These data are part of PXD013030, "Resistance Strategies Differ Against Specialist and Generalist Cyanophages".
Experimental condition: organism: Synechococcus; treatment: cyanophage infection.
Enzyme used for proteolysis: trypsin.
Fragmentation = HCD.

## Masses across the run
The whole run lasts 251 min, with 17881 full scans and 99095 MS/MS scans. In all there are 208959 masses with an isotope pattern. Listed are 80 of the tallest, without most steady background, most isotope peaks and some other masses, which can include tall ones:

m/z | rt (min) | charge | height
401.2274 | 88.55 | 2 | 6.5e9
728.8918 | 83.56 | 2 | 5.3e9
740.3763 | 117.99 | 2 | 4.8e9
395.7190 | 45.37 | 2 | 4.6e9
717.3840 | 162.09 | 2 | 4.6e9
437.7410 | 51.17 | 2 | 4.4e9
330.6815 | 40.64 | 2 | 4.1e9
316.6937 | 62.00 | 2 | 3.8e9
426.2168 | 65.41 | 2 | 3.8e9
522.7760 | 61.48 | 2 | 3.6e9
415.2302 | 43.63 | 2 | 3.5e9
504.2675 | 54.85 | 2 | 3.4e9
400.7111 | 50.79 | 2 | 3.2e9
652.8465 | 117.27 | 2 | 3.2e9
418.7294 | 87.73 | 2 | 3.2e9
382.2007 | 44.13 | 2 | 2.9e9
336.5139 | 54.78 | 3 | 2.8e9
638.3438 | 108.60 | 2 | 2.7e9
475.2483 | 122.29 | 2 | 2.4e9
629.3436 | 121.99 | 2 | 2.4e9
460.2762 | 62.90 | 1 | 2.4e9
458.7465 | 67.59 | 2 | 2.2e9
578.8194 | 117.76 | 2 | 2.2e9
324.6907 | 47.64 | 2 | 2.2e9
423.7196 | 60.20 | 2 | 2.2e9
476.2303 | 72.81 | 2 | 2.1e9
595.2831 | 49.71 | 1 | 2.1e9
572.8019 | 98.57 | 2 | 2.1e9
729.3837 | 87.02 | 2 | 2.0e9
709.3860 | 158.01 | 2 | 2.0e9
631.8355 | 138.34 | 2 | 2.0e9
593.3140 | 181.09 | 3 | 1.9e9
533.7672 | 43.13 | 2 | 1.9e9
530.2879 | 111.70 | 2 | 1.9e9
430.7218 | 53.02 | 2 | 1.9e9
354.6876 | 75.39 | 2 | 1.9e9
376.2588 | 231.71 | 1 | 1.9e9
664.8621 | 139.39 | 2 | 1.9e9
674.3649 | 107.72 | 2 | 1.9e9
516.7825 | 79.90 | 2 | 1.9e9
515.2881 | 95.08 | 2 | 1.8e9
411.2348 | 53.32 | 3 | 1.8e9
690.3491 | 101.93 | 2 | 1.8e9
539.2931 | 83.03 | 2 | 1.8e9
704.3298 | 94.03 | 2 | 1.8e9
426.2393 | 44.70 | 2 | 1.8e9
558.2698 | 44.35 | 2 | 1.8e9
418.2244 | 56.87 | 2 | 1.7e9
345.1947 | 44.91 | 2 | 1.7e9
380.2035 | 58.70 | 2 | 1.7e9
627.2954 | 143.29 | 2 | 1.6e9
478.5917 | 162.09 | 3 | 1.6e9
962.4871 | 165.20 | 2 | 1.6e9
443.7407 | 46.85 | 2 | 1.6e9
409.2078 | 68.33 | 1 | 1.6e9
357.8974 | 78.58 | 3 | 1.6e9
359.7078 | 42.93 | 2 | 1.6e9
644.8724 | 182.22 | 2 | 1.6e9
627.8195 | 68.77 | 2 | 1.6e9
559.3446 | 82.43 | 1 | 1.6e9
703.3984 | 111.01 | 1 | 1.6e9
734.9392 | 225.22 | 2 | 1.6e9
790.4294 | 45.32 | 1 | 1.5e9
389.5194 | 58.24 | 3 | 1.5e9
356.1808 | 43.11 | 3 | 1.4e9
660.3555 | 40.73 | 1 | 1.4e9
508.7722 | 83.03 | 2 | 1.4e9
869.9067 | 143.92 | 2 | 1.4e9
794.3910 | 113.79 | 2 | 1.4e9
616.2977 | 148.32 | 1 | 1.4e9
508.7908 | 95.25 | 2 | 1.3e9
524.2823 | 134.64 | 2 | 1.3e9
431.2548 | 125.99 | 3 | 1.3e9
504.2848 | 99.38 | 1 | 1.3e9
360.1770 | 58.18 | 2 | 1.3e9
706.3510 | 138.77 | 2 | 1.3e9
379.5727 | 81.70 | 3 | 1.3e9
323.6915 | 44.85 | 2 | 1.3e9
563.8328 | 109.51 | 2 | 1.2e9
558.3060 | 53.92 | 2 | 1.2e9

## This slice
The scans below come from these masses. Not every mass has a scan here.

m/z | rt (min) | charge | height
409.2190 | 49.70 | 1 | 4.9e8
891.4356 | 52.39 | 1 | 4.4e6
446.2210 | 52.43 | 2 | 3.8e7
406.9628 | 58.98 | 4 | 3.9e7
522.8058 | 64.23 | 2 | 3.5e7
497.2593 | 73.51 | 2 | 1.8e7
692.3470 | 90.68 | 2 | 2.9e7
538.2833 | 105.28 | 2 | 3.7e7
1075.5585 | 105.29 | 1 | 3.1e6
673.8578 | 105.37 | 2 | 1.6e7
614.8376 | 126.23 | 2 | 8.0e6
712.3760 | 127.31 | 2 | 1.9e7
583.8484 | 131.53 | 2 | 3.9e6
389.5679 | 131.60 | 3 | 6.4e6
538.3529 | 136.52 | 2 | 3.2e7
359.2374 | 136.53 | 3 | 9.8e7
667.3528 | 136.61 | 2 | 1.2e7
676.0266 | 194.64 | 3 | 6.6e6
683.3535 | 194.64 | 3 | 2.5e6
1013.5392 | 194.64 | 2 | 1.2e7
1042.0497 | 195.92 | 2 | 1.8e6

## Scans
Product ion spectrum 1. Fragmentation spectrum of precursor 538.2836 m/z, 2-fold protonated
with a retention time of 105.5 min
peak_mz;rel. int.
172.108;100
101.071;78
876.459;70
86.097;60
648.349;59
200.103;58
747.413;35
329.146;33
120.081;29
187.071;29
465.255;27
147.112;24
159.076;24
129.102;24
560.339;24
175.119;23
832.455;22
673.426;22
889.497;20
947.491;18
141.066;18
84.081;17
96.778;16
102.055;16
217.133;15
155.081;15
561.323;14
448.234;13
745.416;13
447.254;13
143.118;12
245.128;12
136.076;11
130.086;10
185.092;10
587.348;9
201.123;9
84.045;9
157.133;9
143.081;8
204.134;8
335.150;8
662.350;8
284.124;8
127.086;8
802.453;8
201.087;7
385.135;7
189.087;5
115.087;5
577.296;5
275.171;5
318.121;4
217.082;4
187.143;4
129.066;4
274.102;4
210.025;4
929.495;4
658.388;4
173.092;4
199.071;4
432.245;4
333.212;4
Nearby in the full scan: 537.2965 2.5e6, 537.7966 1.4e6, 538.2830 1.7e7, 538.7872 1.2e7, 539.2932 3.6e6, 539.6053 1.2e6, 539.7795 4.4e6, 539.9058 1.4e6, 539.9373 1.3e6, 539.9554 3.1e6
Peaks accounted for: y1 at 175.12 | y2 at 335.15 | y3 at 448.23 | y4 at 561.32 | y5 at 648.35 | y6 at 747.41 | y7 at 876.46 | y8 at 947.49 | b1 at 129.07 | b2 at 200.10 | b3 at 329.15 | y2-NH3 at 318.12 | y8-H2O at 929.50 | a1 at 101.07 | a2 at 172.11 | int AE-CO at 173.09 | int AE at 201.09 | int SL at 201.12 | Imm-E-H2O at 84.05 | Imm-L/I at 86.10 | Imm-E at 102.06
Putative peptide: (+57.02)-AAEVSLIC(+57.02)R
Reliability: fairly high

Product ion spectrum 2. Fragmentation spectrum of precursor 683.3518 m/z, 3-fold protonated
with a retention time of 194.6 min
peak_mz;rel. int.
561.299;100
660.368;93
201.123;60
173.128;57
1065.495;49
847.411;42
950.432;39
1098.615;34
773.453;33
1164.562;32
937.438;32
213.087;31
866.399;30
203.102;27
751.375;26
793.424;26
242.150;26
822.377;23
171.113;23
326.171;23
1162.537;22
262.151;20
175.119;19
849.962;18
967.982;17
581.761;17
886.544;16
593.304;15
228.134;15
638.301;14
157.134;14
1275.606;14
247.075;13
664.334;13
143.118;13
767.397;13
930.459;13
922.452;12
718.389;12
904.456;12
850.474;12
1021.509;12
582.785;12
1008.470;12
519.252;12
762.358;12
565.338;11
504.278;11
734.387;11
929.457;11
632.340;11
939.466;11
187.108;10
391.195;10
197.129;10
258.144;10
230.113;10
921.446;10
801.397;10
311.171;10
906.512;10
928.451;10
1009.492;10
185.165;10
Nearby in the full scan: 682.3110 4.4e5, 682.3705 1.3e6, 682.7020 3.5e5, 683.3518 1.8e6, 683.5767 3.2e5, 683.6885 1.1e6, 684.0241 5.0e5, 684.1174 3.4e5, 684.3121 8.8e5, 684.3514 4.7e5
Peaks accounted for: y1 at 175.12 | y2 at 262.15 | y3 at 391.20 | y4 at 504.28 | y5 at 561.30 | y6 at 660.37 | y7 at 773.45 | y8 at 886.54 | y10 at 1098.62 | y14^2 at 767.40 | y15^2 at 847.41 | y17^2 at 939.47 | y18^2 at 967.98 | b2 at 171.11 | b3 at 242.15 | b8 at 822.38 | b9 at 950.43 | b12 at 1275.61 | y17-H2O^2 at 930.46 | a2 at 143.12 | int PD at 213.09 | int VQ at 228.13 | int PDL at 326.17
Putative peptide: LGAIC(+57.02)DAVQPDLIVGIESR plus a sodium ion in place of a proton (+21.982 Da), site not determined
Reliability: fairly high

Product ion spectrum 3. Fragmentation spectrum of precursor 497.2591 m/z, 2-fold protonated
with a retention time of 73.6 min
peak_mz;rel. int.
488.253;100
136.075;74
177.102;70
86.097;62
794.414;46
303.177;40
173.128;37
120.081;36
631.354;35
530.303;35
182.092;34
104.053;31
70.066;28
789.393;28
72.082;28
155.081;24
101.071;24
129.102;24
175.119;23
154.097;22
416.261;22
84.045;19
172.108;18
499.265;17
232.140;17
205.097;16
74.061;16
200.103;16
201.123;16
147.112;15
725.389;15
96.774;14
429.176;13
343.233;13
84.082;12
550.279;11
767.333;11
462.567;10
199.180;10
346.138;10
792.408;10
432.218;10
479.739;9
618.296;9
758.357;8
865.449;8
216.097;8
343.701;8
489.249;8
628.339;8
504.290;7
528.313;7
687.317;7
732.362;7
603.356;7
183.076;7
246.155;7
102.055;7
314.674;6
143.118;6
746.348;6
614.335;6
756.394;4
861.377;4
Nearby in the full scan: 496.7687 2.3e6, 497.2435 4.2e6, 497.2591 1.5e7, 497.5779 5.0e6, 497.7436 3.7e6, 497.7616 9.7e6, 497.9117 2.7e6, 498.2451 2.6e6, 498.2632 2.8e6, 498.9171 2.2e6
Peaks accounted for: y1 at 175.12 | y2 at 232.14 | y3 at 303.18 | y4 at 416.26 | y5 at 530.30 | y6 at 631.35 | y7 at 794.41 | y8 at 865.45 | b2 at 200.10 | b2-H2O at 182.09 | b2-NH3 at 183.08 | b3-NH3 at 346.14 | a1 at 101.07 | a2 at 172.11 | precursor-H2O^2 at 488.25 | int TN at 216.10 | Imm-T at 74.06 | Imm-Q-NH3 at 84.05 | Imm-L/I at 86.10 | Imm-Y at 136.08
Putative peptide: QAYTNIAGR
Reliability: high

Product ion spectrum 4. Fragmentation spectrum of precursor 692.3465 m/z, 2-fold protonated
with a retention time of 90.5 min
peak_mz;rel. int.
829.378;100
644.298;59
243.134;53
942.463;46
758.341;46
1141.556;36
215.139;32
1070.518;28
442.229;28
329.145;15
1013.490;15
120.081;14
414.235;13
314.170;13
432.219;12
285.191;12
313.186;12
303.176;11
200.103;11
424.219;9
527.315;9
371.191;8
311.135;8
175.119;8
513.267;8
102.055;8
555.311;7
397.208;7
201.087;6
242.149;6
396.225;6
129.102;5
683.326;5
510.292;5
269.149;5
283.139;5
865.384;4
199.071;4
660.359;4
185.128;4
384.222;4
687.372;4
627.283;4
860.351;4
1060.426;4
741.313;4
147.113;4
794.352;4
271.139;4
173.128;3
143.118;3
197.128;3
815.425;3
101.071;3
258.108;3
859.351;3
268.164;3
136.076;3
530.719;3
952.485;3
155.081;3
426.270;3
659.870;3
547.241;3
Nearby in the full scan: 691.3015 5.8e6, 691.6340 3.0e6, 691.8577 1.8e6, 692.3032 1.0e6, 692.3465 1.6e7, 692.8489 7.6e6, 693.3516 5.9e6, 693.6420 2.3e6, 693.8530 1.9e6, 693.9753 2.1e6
Peaks accounted for: y1 at 175.12 | y2 at 303.18 | y3 at 432.22 | y4 at 547.24 | y5 at 644.30 | y6 at 758.34 | y7 at 829.38 | y8 at 942.46 | y9 at 1013.49 | y10 at 1070.52 | y11 at 1141.56 | b2 at 243.13 | b3 at 314.17 | b4 at 371.19 | b5 at 442.23 | b6 at 555.31 | y6-NH3 at 741.31 | b5-H2O at 424.22 | a2 at 215.14 | a5 at 414.24 | a6 at 527.32 | int AI at 185.13 | int AGA at 200.10 | int EA at 201.09 | int GAI at 242.15 | int EQ at 258.11 | int ANP at 283.14 | int AGAI at 313.19 | int EAGA at 329.15 | int IANP at 396.23 | Imm-Q at 101.07 | Imm-E at 102.06
Putative peptide: LEAGAIANPDEQR
Reliability: high

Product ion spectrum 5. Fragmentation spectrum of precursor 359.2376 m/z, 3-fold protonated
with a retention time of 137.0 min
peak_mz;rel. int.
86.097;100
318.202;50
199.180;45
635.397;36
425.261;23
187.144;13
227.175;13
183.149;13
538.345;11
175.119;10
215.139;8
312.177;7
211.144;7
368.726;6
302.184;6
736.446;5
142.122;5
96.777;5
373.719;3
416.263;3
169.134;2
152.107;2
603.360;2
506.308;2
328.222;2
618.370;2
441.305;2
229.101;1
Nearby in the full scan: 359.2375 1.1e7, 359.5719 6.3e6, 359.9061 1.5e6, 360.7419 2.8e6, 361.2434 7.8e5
Peaks accounted for: y1 at 175.12 | y2 at 312.18 | y3 at 425.26 | y4 at 538.35 | y5 at 635.40 | y5^2 at 318.20 | y6 at 736.45 | y6^2 at 368.73 | b2 at 227.18 | b4 at 441.31 | y5-NH3 at 618.37 | y7-H2O^2 at 416.26 | a2 at 199.18 | int PI-CO at 183.15 | int LT-CO at 187.14 | int PI at 211.14 | int LT at 215.14 | int ILT at 328.22 | Imm-L/I at 86.10
Putative peptide: LILTPIIHR
Reliability: high

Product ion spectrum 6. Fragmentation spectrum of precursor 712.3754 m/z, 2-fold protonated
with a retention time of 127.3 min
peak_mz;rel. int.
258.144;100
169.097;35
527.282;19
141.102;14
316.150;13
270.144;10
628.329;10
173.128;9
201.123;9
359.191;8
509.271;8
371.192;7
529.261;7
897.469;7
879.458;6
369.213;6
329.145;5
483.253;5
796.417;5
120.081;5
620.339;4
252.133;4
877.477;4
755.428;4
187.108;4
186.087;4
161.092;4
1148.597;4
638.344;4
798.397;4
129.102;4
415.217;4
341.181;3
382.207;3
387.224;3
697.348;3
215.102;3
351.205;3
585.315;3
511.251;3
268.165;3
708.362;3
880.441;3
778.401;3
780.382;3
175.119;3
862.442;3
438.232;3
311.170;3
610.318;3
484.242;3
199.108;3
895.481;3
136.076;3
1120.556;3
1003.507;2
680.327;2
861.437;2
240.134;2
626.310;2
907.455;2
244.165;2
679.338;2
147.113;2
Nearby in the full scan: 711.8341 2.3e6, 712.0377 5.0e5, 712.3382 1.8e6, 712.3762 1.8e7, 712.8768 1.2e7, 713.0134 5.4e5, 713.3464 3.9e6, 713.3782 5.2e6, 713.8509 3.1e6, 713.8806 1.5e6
Peaks accounted for: y2 at 161.09 | y3 at 258.14 | y4 at 359.19 | y6 at 527.28 | y7 at 628.33 | y10 at 895.48 | b2 at 201.12 | b3 at 316.15 | b4 at 415.22 | b5 at 529.26 | b6 at 626.31 | b8 at 796.42 | b9 at 897.47 | y3-H2O at 240.13 | y4-H2O at 341.18 | y6-H2O at 509.27 | y7-H2O at 610.32 | y10-H2O at 877.48 | b5-H2O at 511.25 | b7-NH3 at 708.36 | b8-H2O at 778.40 | b9-H2O at 879.46 | b9-NH3 at 880.44 | b12-H2O at 1148.60 | a2 at 173.13 | a4 at 387.22 | int PA-CO at 141.10 | int PA at 169.10 | int VD-CO at 187.11 | int TP at 199.11 | int VD at 215.10 | int ATP-H2O at 252.13 | int PVA at 268.17 | int ATP at 270.14 | int VNP at 311.17 | int DVN at 329.15 | int PVAT at 369.21 | int TPAT at 371.19 | int NPVA at 382.21 | int PATPA at 438.23
Putative peptide: TVDVNPVATPATPAA
Reliability: fairly high

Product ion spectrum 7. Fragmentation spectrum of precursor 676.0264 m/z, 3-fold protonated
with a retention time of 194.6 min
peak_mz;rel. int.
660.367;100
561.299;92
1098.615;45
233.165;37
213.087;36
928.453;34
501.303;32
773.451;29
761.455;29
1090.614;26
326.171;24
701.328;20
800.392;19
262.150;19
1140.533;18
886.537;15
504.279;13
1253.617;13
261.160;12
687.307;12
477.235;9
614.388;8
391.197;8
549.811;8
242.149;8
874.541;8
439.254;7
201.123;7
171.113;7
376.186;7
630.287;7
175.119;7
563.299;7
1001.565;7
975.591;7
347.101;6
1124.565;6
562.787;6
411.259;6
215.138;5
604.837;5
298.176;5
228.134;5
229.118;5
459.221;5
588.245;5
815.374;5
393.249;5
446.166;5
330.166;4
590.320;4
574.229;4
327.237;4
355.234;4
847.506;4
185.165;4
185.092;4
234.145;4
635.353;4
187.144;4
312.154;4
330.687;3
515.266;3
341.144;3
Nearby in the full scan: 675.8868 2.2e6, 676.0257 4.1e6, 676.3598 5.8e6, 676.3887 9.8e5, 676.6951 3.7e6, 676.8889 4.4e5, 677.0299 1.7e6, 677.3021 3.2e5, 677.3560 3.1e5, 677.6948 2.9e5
Against scan 2, this peptide measures about 21.98 Da lighter. Shared peaks include scan 2's y2, y3, y4, y5, y6, y7, y8 and y10. Moved by the same mass: that scan's b8 to 800.39, b9 to 928.45, b12 to 1253.62.
Peaks accounted for: y1 at 175.12 | y2 at 262.15 | y3 at 391.20 | y4 at 504.28 | y5 at 561.30 | y6 at 660.37 | y6^2 at 330.69 | y7 at 773.45 | y8 at 886.54 | y9 at 1001.57 | y10 at 1098.62 | y10^2 at 549.81 | b2 at 171.11 | b3 at 242.15 | b4 at 355.23 | b5 at 515.27 | b6 at 630.29 | b7 at 701.33 | b8 at 800.39 | b9 at 928.45 | b11 at 1140.53 | b12 at 1253.62 | y11-H2O^2 at 604.84 | a4 at 327.24 | int PD-CO at 185.09 | int DL-CO at 201.12 | int PD at 213.09 | int VQ at 228.13 | int DL at 229.12 | int IES-H2O at 312.15 | int PDL at 326.17 | int IES at 330.17 | int QPD at 341.14 | int C(+57.02)DA at 347.10 | int PDLI at 439.25
Putative peptide: LGAIC(+57.02)DAVQPDLIVGIESR
Reliability: high

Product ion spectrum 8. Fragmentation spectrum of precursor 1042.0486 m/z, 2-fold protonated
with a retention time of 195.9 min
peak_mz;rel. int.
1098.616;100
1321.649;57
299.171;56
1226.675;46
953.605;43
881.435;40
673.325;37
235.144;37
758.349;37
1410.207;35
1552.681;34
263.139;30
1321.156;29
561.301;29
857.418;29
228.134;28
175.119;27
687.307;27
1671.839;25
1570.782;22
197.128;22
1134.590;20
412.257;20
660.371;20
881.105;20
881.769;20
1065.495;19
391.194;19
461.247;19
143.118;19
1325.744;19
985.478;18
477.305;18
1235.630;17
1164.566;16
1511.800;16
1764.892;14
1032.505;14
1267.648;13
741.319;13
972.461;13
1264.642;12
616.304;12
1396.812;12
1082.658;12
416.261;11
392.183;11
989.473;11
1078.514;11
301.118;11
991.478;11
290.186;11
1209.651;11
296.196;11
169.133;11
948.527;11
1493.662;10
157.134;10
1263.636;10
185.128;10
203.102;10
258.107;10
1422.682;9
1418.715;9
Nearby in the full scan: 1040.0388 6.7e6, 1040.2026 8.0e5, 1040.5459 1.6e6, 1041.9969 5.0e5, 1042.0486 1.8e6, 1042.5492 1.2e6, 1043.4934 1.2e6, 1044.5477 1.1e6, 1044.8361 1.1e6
Against scan 7, the neutral mass is about 57.03 Da heavier. Shared peaks include scan 7's y1, y3, y5, y6 and y10. Shifted by that mass: scan 7's b2 to 228.13, b3 to 299.17, b4 to 412.26, b6 to 687.31, b7 to 758.35.
Peaks accounted for: y1 at 175.12 | y3 at 391.19 | y5 at 561.30 | y6 at 660.37 | y10 at 1098.62 | y11 at 1226.68 | y12 at 1325.74 | y14 at 1511.80 | y15 at 1671.84 | b2 at 228.13 | b3 at 299.17 | b4 at 412.26 | b6 at 687.31 | b7 at 758.35 | b8 at 857.42 | b9 at 985.48 | y11-NH3 at 1209.65 | b10-NH3 at 1065.50 | a1 at 143.12 | int AI-CO at 157.13 | int AI at 185.13
Putative peptide: (+57.02)-LGAIC(+57.02)DAVQPDLIVGIESR
Reliability: medium

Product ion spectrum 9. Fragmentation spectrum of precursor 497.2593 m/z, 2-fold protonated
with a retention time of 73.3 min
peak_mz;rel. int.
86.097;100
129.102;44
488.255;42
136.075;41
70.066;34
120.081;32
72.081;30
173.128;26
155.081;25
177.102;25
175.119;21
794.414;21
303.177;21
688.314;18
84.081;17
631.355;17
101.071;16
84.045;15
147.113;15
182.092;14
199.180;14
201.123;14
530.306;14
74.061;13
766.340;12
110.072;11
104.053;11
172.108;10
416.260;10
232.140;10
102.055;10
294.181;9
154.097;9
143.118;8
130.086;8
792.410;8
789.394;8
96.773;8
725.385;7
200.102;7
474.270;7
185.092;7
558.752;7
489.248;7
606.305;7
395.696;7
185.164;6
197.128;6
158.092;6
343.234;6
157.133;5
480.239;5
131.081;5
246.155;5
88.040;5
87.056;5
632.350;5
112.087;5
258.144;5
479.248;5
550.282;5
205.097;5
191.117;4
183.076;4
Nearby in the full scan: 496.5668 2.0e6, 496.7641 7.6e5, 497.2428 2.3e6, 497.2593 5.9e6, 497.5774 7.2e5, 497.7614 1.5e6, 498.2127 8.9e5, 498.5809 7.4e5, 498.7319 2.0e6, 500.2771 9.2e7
Same precursor as scan 3 and at about the same time. The peaks in common include that scan's b2, y1, y2, y3, y4, y5, y6 and y7.
Peaks accounted for: y1 at 175.12 | y2 at 232.14 | y3 at 303.18 | y4 at 416.26 | y5 at 530.31 | y6 at 631.36 | y7 at 794.41 | b2 at 200.10 | y1-NH3 at 158.09 | b2-H2O at 182.09 | b2-NH3 at 183.08 | a1 at 101.07 | a2 at 172.11 | precursor-H2O^2 at 488.26 | Imm-T at 74.06 | Imm-Q-NH3 at 84.05 | Imm-L/I at 86.10 | Imm-N at 87.06 | Imm-R-NH3 at 112.09 | Imm-Y at 136.08
Putative peptide: QAYTNIAGR
Reliability: high

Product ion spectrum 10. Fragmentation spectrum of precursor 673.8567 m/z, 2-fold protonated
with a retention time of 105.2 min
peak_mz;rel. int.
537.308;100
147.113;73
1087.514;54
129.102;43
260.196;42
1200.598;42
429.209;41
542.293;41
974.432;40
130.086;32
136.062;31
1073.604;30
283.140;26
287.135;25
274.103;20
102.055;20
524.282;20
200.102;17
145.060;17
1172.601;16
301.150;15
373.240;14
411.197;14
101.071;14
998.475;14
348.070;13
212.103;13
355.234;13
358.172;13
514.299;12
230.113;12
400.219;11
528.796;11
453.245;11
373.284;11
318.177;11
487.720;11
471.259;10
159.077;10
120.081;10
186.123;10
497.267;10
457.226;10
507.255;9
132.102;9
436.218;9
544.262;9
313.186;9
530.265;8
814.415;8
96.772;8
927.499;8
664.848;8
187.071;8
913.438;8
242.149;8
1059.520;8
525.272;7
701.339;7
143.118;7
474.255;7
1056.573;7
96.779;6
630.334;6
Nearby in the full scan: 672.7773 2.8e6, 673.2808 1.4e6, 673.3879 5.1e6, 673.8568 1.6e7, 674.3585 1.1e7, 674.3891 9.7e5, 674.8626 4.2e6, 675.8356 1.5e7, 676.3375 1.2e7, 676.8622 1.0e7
Peaks accounted for: y1 at 147.11 | y2 at 260.20 | y3 at 373.28 | y9 at 1073.60 | y9^2 at 537.31 | y11^2 at 630.33 | b2 at 145.06 | b3 at 274.10 | b9 at 974.43 | b9^2 at 487.72 | b10 at 1087.51 | b10^2 at 544.26 | b11 at 1200.60 | y1-H2O at 129.10 | y1-NH3 at 130.09 | y9-NH3 at 1056.57 | y9-NH3^2 at 528.80 | a10 at 1059.52 | a11 at 1172.60 | precursor-H2O^2 at 664.85 | int GE-CO at 159.08 | int GE at 187.07 | int PFNRGE at 701.34 | Imm-E at 102.06 | Imm-F at 120.08
Putative peptide: SGEPFNRGEILK
Reliability: high

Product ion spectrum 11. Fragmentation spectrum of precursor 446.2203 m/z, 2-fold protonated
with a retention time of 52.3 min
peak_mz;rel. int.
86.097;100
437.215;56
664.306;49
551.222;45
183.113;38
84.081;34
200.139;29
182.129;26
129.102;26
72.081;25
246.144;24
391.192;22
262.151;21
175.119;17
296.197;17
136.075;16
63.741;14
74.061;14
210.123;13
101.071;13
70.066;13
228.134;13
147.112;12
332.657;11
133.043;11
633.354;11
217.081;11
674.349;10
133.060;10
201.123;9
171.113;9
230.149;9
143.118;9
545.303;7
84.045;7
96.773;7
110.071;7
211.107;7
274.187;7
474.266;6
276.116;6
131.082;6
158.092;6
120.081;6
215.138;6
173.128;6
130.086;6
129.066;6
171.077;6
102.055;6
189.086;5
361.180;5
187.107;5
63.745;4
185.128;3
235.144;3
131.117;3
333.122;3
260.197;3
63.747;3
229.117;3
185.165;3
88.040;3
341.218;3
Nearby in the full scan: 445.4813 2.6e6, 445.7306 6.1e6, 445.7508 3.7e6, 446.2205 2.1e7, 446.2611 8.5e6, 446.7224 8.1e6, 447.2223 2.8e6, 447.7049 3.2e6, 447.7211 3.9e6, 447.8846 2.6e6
Peaks accounted for: y1 at 175.12 | y2 at 262.15 | y3 at 391.19 | y4 at 551.22 | y4^2 at 276.12 | y5 at 664.31 | y5^2 at 332.66 | b2 at 228.13 | b3 at 341.22 | y1-NH3 at 158.09 | b2-H2O at 210.12 | b2-NH3 at 211.11 | a1 at 101.07 | a2 at 200.14 | precursor-H2O^2 at 437.22 | int ES-CO at 189.09 | int ES at 217.08 | Imm-V at 72.08 | Imm-E-H2O at 84.05 | Imm-L/I at 86.10 | Imm-E at 102.06 | Imm-C(cam) at 133.04
Putative peptide: QVLC(+57.02)ESR
Reliability: high

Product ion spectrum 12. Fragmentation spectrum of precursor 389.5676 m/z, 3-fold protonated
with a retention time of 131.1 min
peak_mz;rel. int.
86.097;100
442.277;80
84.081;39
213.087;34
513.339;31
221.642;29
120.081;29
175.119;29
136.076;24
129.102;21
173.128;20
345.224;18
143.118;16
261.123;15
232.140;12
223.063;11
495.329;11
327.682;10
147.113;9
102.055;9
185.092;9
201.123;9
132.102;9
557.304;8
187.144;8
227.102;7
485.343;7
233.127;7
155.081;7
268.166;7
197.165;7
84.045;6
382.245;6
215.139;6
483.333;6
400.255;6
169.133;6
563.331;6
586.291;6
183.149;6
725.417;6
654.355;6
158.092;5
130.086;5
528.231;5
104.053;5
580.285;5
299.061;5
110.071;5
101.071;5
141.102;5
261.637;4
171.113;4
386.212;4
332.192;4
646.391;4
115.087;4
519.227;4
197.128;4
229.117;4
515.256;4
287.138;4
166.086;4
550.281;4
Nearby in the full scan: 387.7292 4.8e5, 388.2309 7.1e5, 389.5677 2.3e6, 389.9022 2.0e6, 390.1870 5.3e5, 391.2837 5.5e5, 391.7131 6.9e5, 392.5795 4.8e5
Peaks accounted for: y1 at 175.12 | y2 at 232.14 | y3 at 345.22 | y4 at 442.28 | y4^2 at 221.64 | y5 at 557.30 | y6 at 654.36 | y6^2 at 327.68 | b4 at 400.26 | b5 at 513.34 | b7 at 725.42 | y1-NH3 at 158.09 | b4-H2O at 382.25 | b5-H2O at 495.33 | a5 at 485.34 | int LG-CO at 143.12 | int LG at 171.11 | int SL-CO at 173.13 | int PD-CO at 185.09 | int SL at 201.12 | int PD at 213.09 | int PLG at 268.17 | Imm-K-NH3 at 84.08 | Imm-L/I at 86.10
Putative peptide: KLASLPDPLGR
Reliability: high

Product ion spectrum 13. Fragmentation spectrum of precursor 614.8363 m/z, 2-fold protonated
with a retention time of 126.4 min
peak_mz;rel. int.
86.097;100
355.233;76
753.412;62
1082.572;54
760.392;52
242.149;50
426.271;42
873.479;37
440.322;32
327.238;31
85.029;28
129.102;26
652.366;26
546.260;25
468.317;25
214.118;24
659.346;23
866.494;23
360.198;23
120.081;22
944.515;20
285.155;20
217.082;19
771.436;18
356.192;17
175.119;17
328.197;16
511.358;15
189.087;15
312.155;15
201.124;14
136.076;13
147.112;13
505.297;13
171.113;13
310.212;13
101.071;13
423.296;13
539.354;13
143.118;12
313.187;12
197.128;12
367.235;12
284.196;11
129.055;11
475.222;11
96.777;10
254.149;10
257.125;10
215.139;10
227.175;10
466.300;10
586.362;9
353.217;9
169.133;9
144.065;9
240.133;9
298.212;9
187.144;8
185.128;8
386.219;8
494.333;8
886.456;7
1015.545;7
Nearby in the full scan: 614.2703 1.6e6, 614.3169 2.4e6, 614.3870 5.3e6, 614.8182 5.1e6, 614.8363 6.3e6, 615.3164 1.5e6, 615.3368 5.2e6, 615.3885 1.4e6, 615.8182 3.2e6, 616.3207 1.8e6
Peaks accounted for: y1 at 175.12 | y4 at 360.20 | y5 at 475.22 | y6 at 546.26 | y7 at 659.35 | y8 at 760.39 | y9 at 873.48 | y10 at 944.52 | y11 at 1015.55 | b3 at 214.12 | b4 at 285.16 | b5 at 356.19 | a5 at 328.20 | int VAA at 242.15 | int VAAL at 355.23 | Imm-L/I at 86.10
Putative peptide: GGVAALTLADGGAR
Reliability: high

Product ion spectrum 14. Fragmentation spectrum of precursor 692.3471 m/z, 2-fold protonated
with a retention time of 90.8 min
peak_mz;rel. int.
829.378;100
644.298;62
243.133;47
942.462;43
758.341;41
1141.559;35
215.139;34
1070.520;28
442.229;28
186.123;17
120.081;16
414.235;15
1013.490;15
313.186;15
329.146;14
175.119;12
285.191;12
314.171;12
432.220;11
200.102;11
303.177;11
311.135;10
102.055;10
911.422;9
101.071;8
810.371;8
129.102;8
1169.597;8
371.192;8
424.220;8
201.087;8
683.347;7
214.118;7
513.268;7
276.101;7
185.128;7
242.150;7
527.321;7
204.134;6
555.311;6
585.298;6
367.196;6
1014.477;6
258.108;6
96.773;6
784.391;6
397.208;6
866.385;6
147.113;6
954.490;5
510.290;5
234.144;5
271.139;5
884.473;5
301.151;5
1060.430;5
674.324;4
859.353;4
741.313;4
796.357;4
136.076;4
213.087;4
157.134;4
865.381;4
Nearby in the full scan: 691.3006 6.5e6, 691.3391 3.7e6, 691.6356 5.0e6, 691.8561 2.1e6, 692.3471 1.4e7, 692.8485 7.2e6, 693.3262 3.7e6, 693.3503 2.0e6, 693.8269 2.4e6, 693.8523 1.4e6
Same precursor as scan 4 and at about the same time. Recurring here: that scan's y3, y5, y6, y7, y8, y9, y10 and y11.
Peaks accounted for: y1 at 175.12 | y2 at 303.18 | y3 at 432.22 | y5 at 644.30 | y6 at 758.34 | y7 at 829.38 | y8 at 942.46 | y9 at 1013.49 | y10 at 1070.52 | y11 at 1141.56 | b2 at 243.13 | b3 at 314.17 | b4 at 371.19 | b5 at 442.23 | b6 at 555.31 | y6-NH3 at 741.31 | b5-H2O at 424.22 | a2 at 215.14 | a5 at 414.24 | a6 at 527.32 | precursor-H2O^2 at 683.35 | int AI-CO at 157.13 | int AI at 185.13 | int AGA at 200.10 | int EA at 201.09 | int PD at 213.09 | int GAI at 242.15 | int EQ at 258.11 | int AGAI at 313.19 | int EAGA at 329.15 | Imm-Q at 101.07 | Imm-E at 102.06
Putative peptide: LEAGAIANPDEQR
Reliability: high

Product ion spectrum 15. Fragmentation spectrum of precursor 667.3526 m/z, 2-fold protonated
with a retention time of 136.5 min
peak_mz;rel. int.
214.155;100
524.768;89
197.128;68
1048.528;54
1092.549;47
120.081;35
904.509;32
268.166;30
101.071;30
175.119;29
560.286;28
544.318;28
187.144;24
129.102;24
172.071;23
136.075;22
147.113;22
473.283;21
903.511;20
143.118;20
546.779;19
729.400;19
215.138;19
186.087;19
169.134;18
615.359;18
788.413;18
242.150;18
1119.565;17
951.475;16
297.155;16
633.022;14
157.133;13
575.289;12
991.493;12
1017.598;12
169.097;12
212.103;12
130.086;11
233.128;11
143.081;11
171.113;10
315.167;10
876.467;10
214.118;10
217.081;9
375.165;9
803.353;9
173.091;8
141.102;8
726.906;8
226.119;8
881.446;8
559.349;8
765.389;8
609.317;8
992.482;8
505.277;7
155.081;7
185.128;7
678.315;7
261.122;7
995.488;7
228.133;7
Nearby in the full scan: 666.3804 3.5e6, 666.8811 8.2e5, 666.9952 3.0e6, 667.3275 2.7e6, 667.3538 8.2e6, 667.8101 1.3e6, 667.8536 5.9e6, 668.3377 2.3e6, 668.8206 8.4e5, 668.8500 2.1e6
Peaks accounted for: y1 at 147.11 | y5 at 559.35 | y7 at 788.41 | y8 at 951.48 | y9 at 1048.53 | y9^2 at 524.77 | y10 at 1119.57 | y10^2 at 560.29 | b2 at 215.14 | y1-H2O at 129.10 | y1-NH3 at 130.09 | b2-H2O at 197.13 | b3-H2O at 268.17 | a2 at 187.14 | int PYN at 375.17 | Imm-Y at 136.08
Putative peptide: LTAPYNDLEAVK
Reliability: high

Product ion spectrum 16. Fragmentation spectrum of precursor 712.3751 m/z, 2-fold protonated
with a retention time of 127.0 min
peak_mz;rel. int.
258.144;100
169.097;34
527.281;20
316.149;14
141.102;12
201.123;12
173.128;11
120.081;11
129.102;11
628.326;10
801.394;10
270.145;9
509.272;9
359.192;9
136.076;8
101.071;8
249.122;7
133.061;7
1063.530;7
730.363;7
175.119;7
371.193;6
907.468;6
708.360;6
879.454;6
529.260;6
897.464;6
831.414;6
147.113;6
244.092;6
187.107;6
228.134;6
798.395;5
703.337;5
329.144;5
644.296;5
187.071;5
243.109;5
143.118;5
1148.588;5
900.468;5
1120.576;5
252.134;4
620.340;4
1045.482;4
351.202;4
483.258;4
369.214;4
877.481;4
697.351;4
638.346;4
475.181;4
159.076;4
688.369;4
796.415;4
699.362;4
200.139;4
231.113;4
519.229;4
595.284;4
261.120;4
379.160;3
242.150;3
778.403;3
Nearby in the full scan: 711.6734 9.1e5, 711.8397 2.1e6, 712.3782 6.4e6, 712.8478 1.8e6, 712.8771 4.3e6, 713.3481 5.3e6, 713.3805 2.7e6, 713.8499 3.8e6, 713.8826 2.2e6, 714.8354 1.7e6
Same precursor as scan 6 and at about the same time. Shared peaks include scan 6's b3, b5, b8, b9, y3, y4, y6 and y7.
Peaks accounted for: y3 at 258.14 | y4 at 359.19 | y6 at 527.28 | y7 at 628.33 | y8 at 699.36 | b2 at 201.12 | b3 at 316.15 | b5 at 529.26 | b8 at 796.42 | b9 at 897.46 | y6-H2O at 509.27 | y10-H2O at 877.48 | b7-NH3 at 708.36 | b8-H2O at 778.40 | b9-H2O at 879.45 | b12-H2O at 1148.59 | a2 at 173.13 | int PA-CO at 141.10 | int PA at 169.10 | int ATP-H2O at 252.13 | int ATP at 270.15 | int DVN at 329.14 | int PVAT at 369.21 | int TPAT at 371.19
Putative peptide: TVDVNPVATPATPAA
Reliability: high

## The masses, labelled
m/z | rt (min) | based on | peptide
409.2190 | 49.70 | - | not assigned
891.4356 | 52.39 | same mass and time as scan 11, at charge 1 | QVLC(+57.02)ESR
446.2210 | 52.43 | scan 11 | QVLC(+57.02)ESR
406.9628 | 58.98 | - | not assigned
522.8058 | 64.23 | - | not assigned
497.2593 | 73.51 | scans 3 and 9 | QAYTNIAGR
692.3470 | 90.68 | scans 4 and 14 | LEAGAIANPDEQR
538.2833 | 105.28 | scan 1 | (+57.02)-AAEVSLIC(+57.02)R
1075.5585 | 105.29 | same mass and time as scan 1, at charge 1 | (+57.02)-AAEVSLIC(+57.02)R
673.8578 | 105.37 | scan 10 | SGEPFNRGEILK
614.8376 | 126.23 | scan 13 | GGVAALTLADGGAR
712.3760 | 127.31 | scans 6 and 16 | TVDVNPVATPATPAA
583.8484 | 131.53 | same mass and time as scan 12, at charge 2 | KLASLPDPLGR
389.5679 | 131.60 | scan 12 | KLASLPDPLGR
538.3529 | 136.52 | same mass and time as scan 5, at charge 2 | LILTPIIHR
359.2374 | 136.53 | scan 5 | LILTPIIHR
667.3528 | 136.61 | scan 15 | LTAPYNDLEAVK
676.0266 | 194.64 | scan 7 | LGAIC(+57.02)DAVQPDLIVGIESR
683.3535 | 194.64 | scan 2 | LGAIC(+57.02)DAVQPDLIVGIESR with a sodium ion in place of a proton (+21.982 Da); the site is not settled
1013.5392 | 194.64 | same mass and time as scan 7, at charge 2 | LGAIC(+57.02)DAVQPDLIVGIESR
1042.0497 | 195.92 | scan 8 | (+57.02)-LGAIC(+57.02)DAVQPDLIVGIESR (uncertain)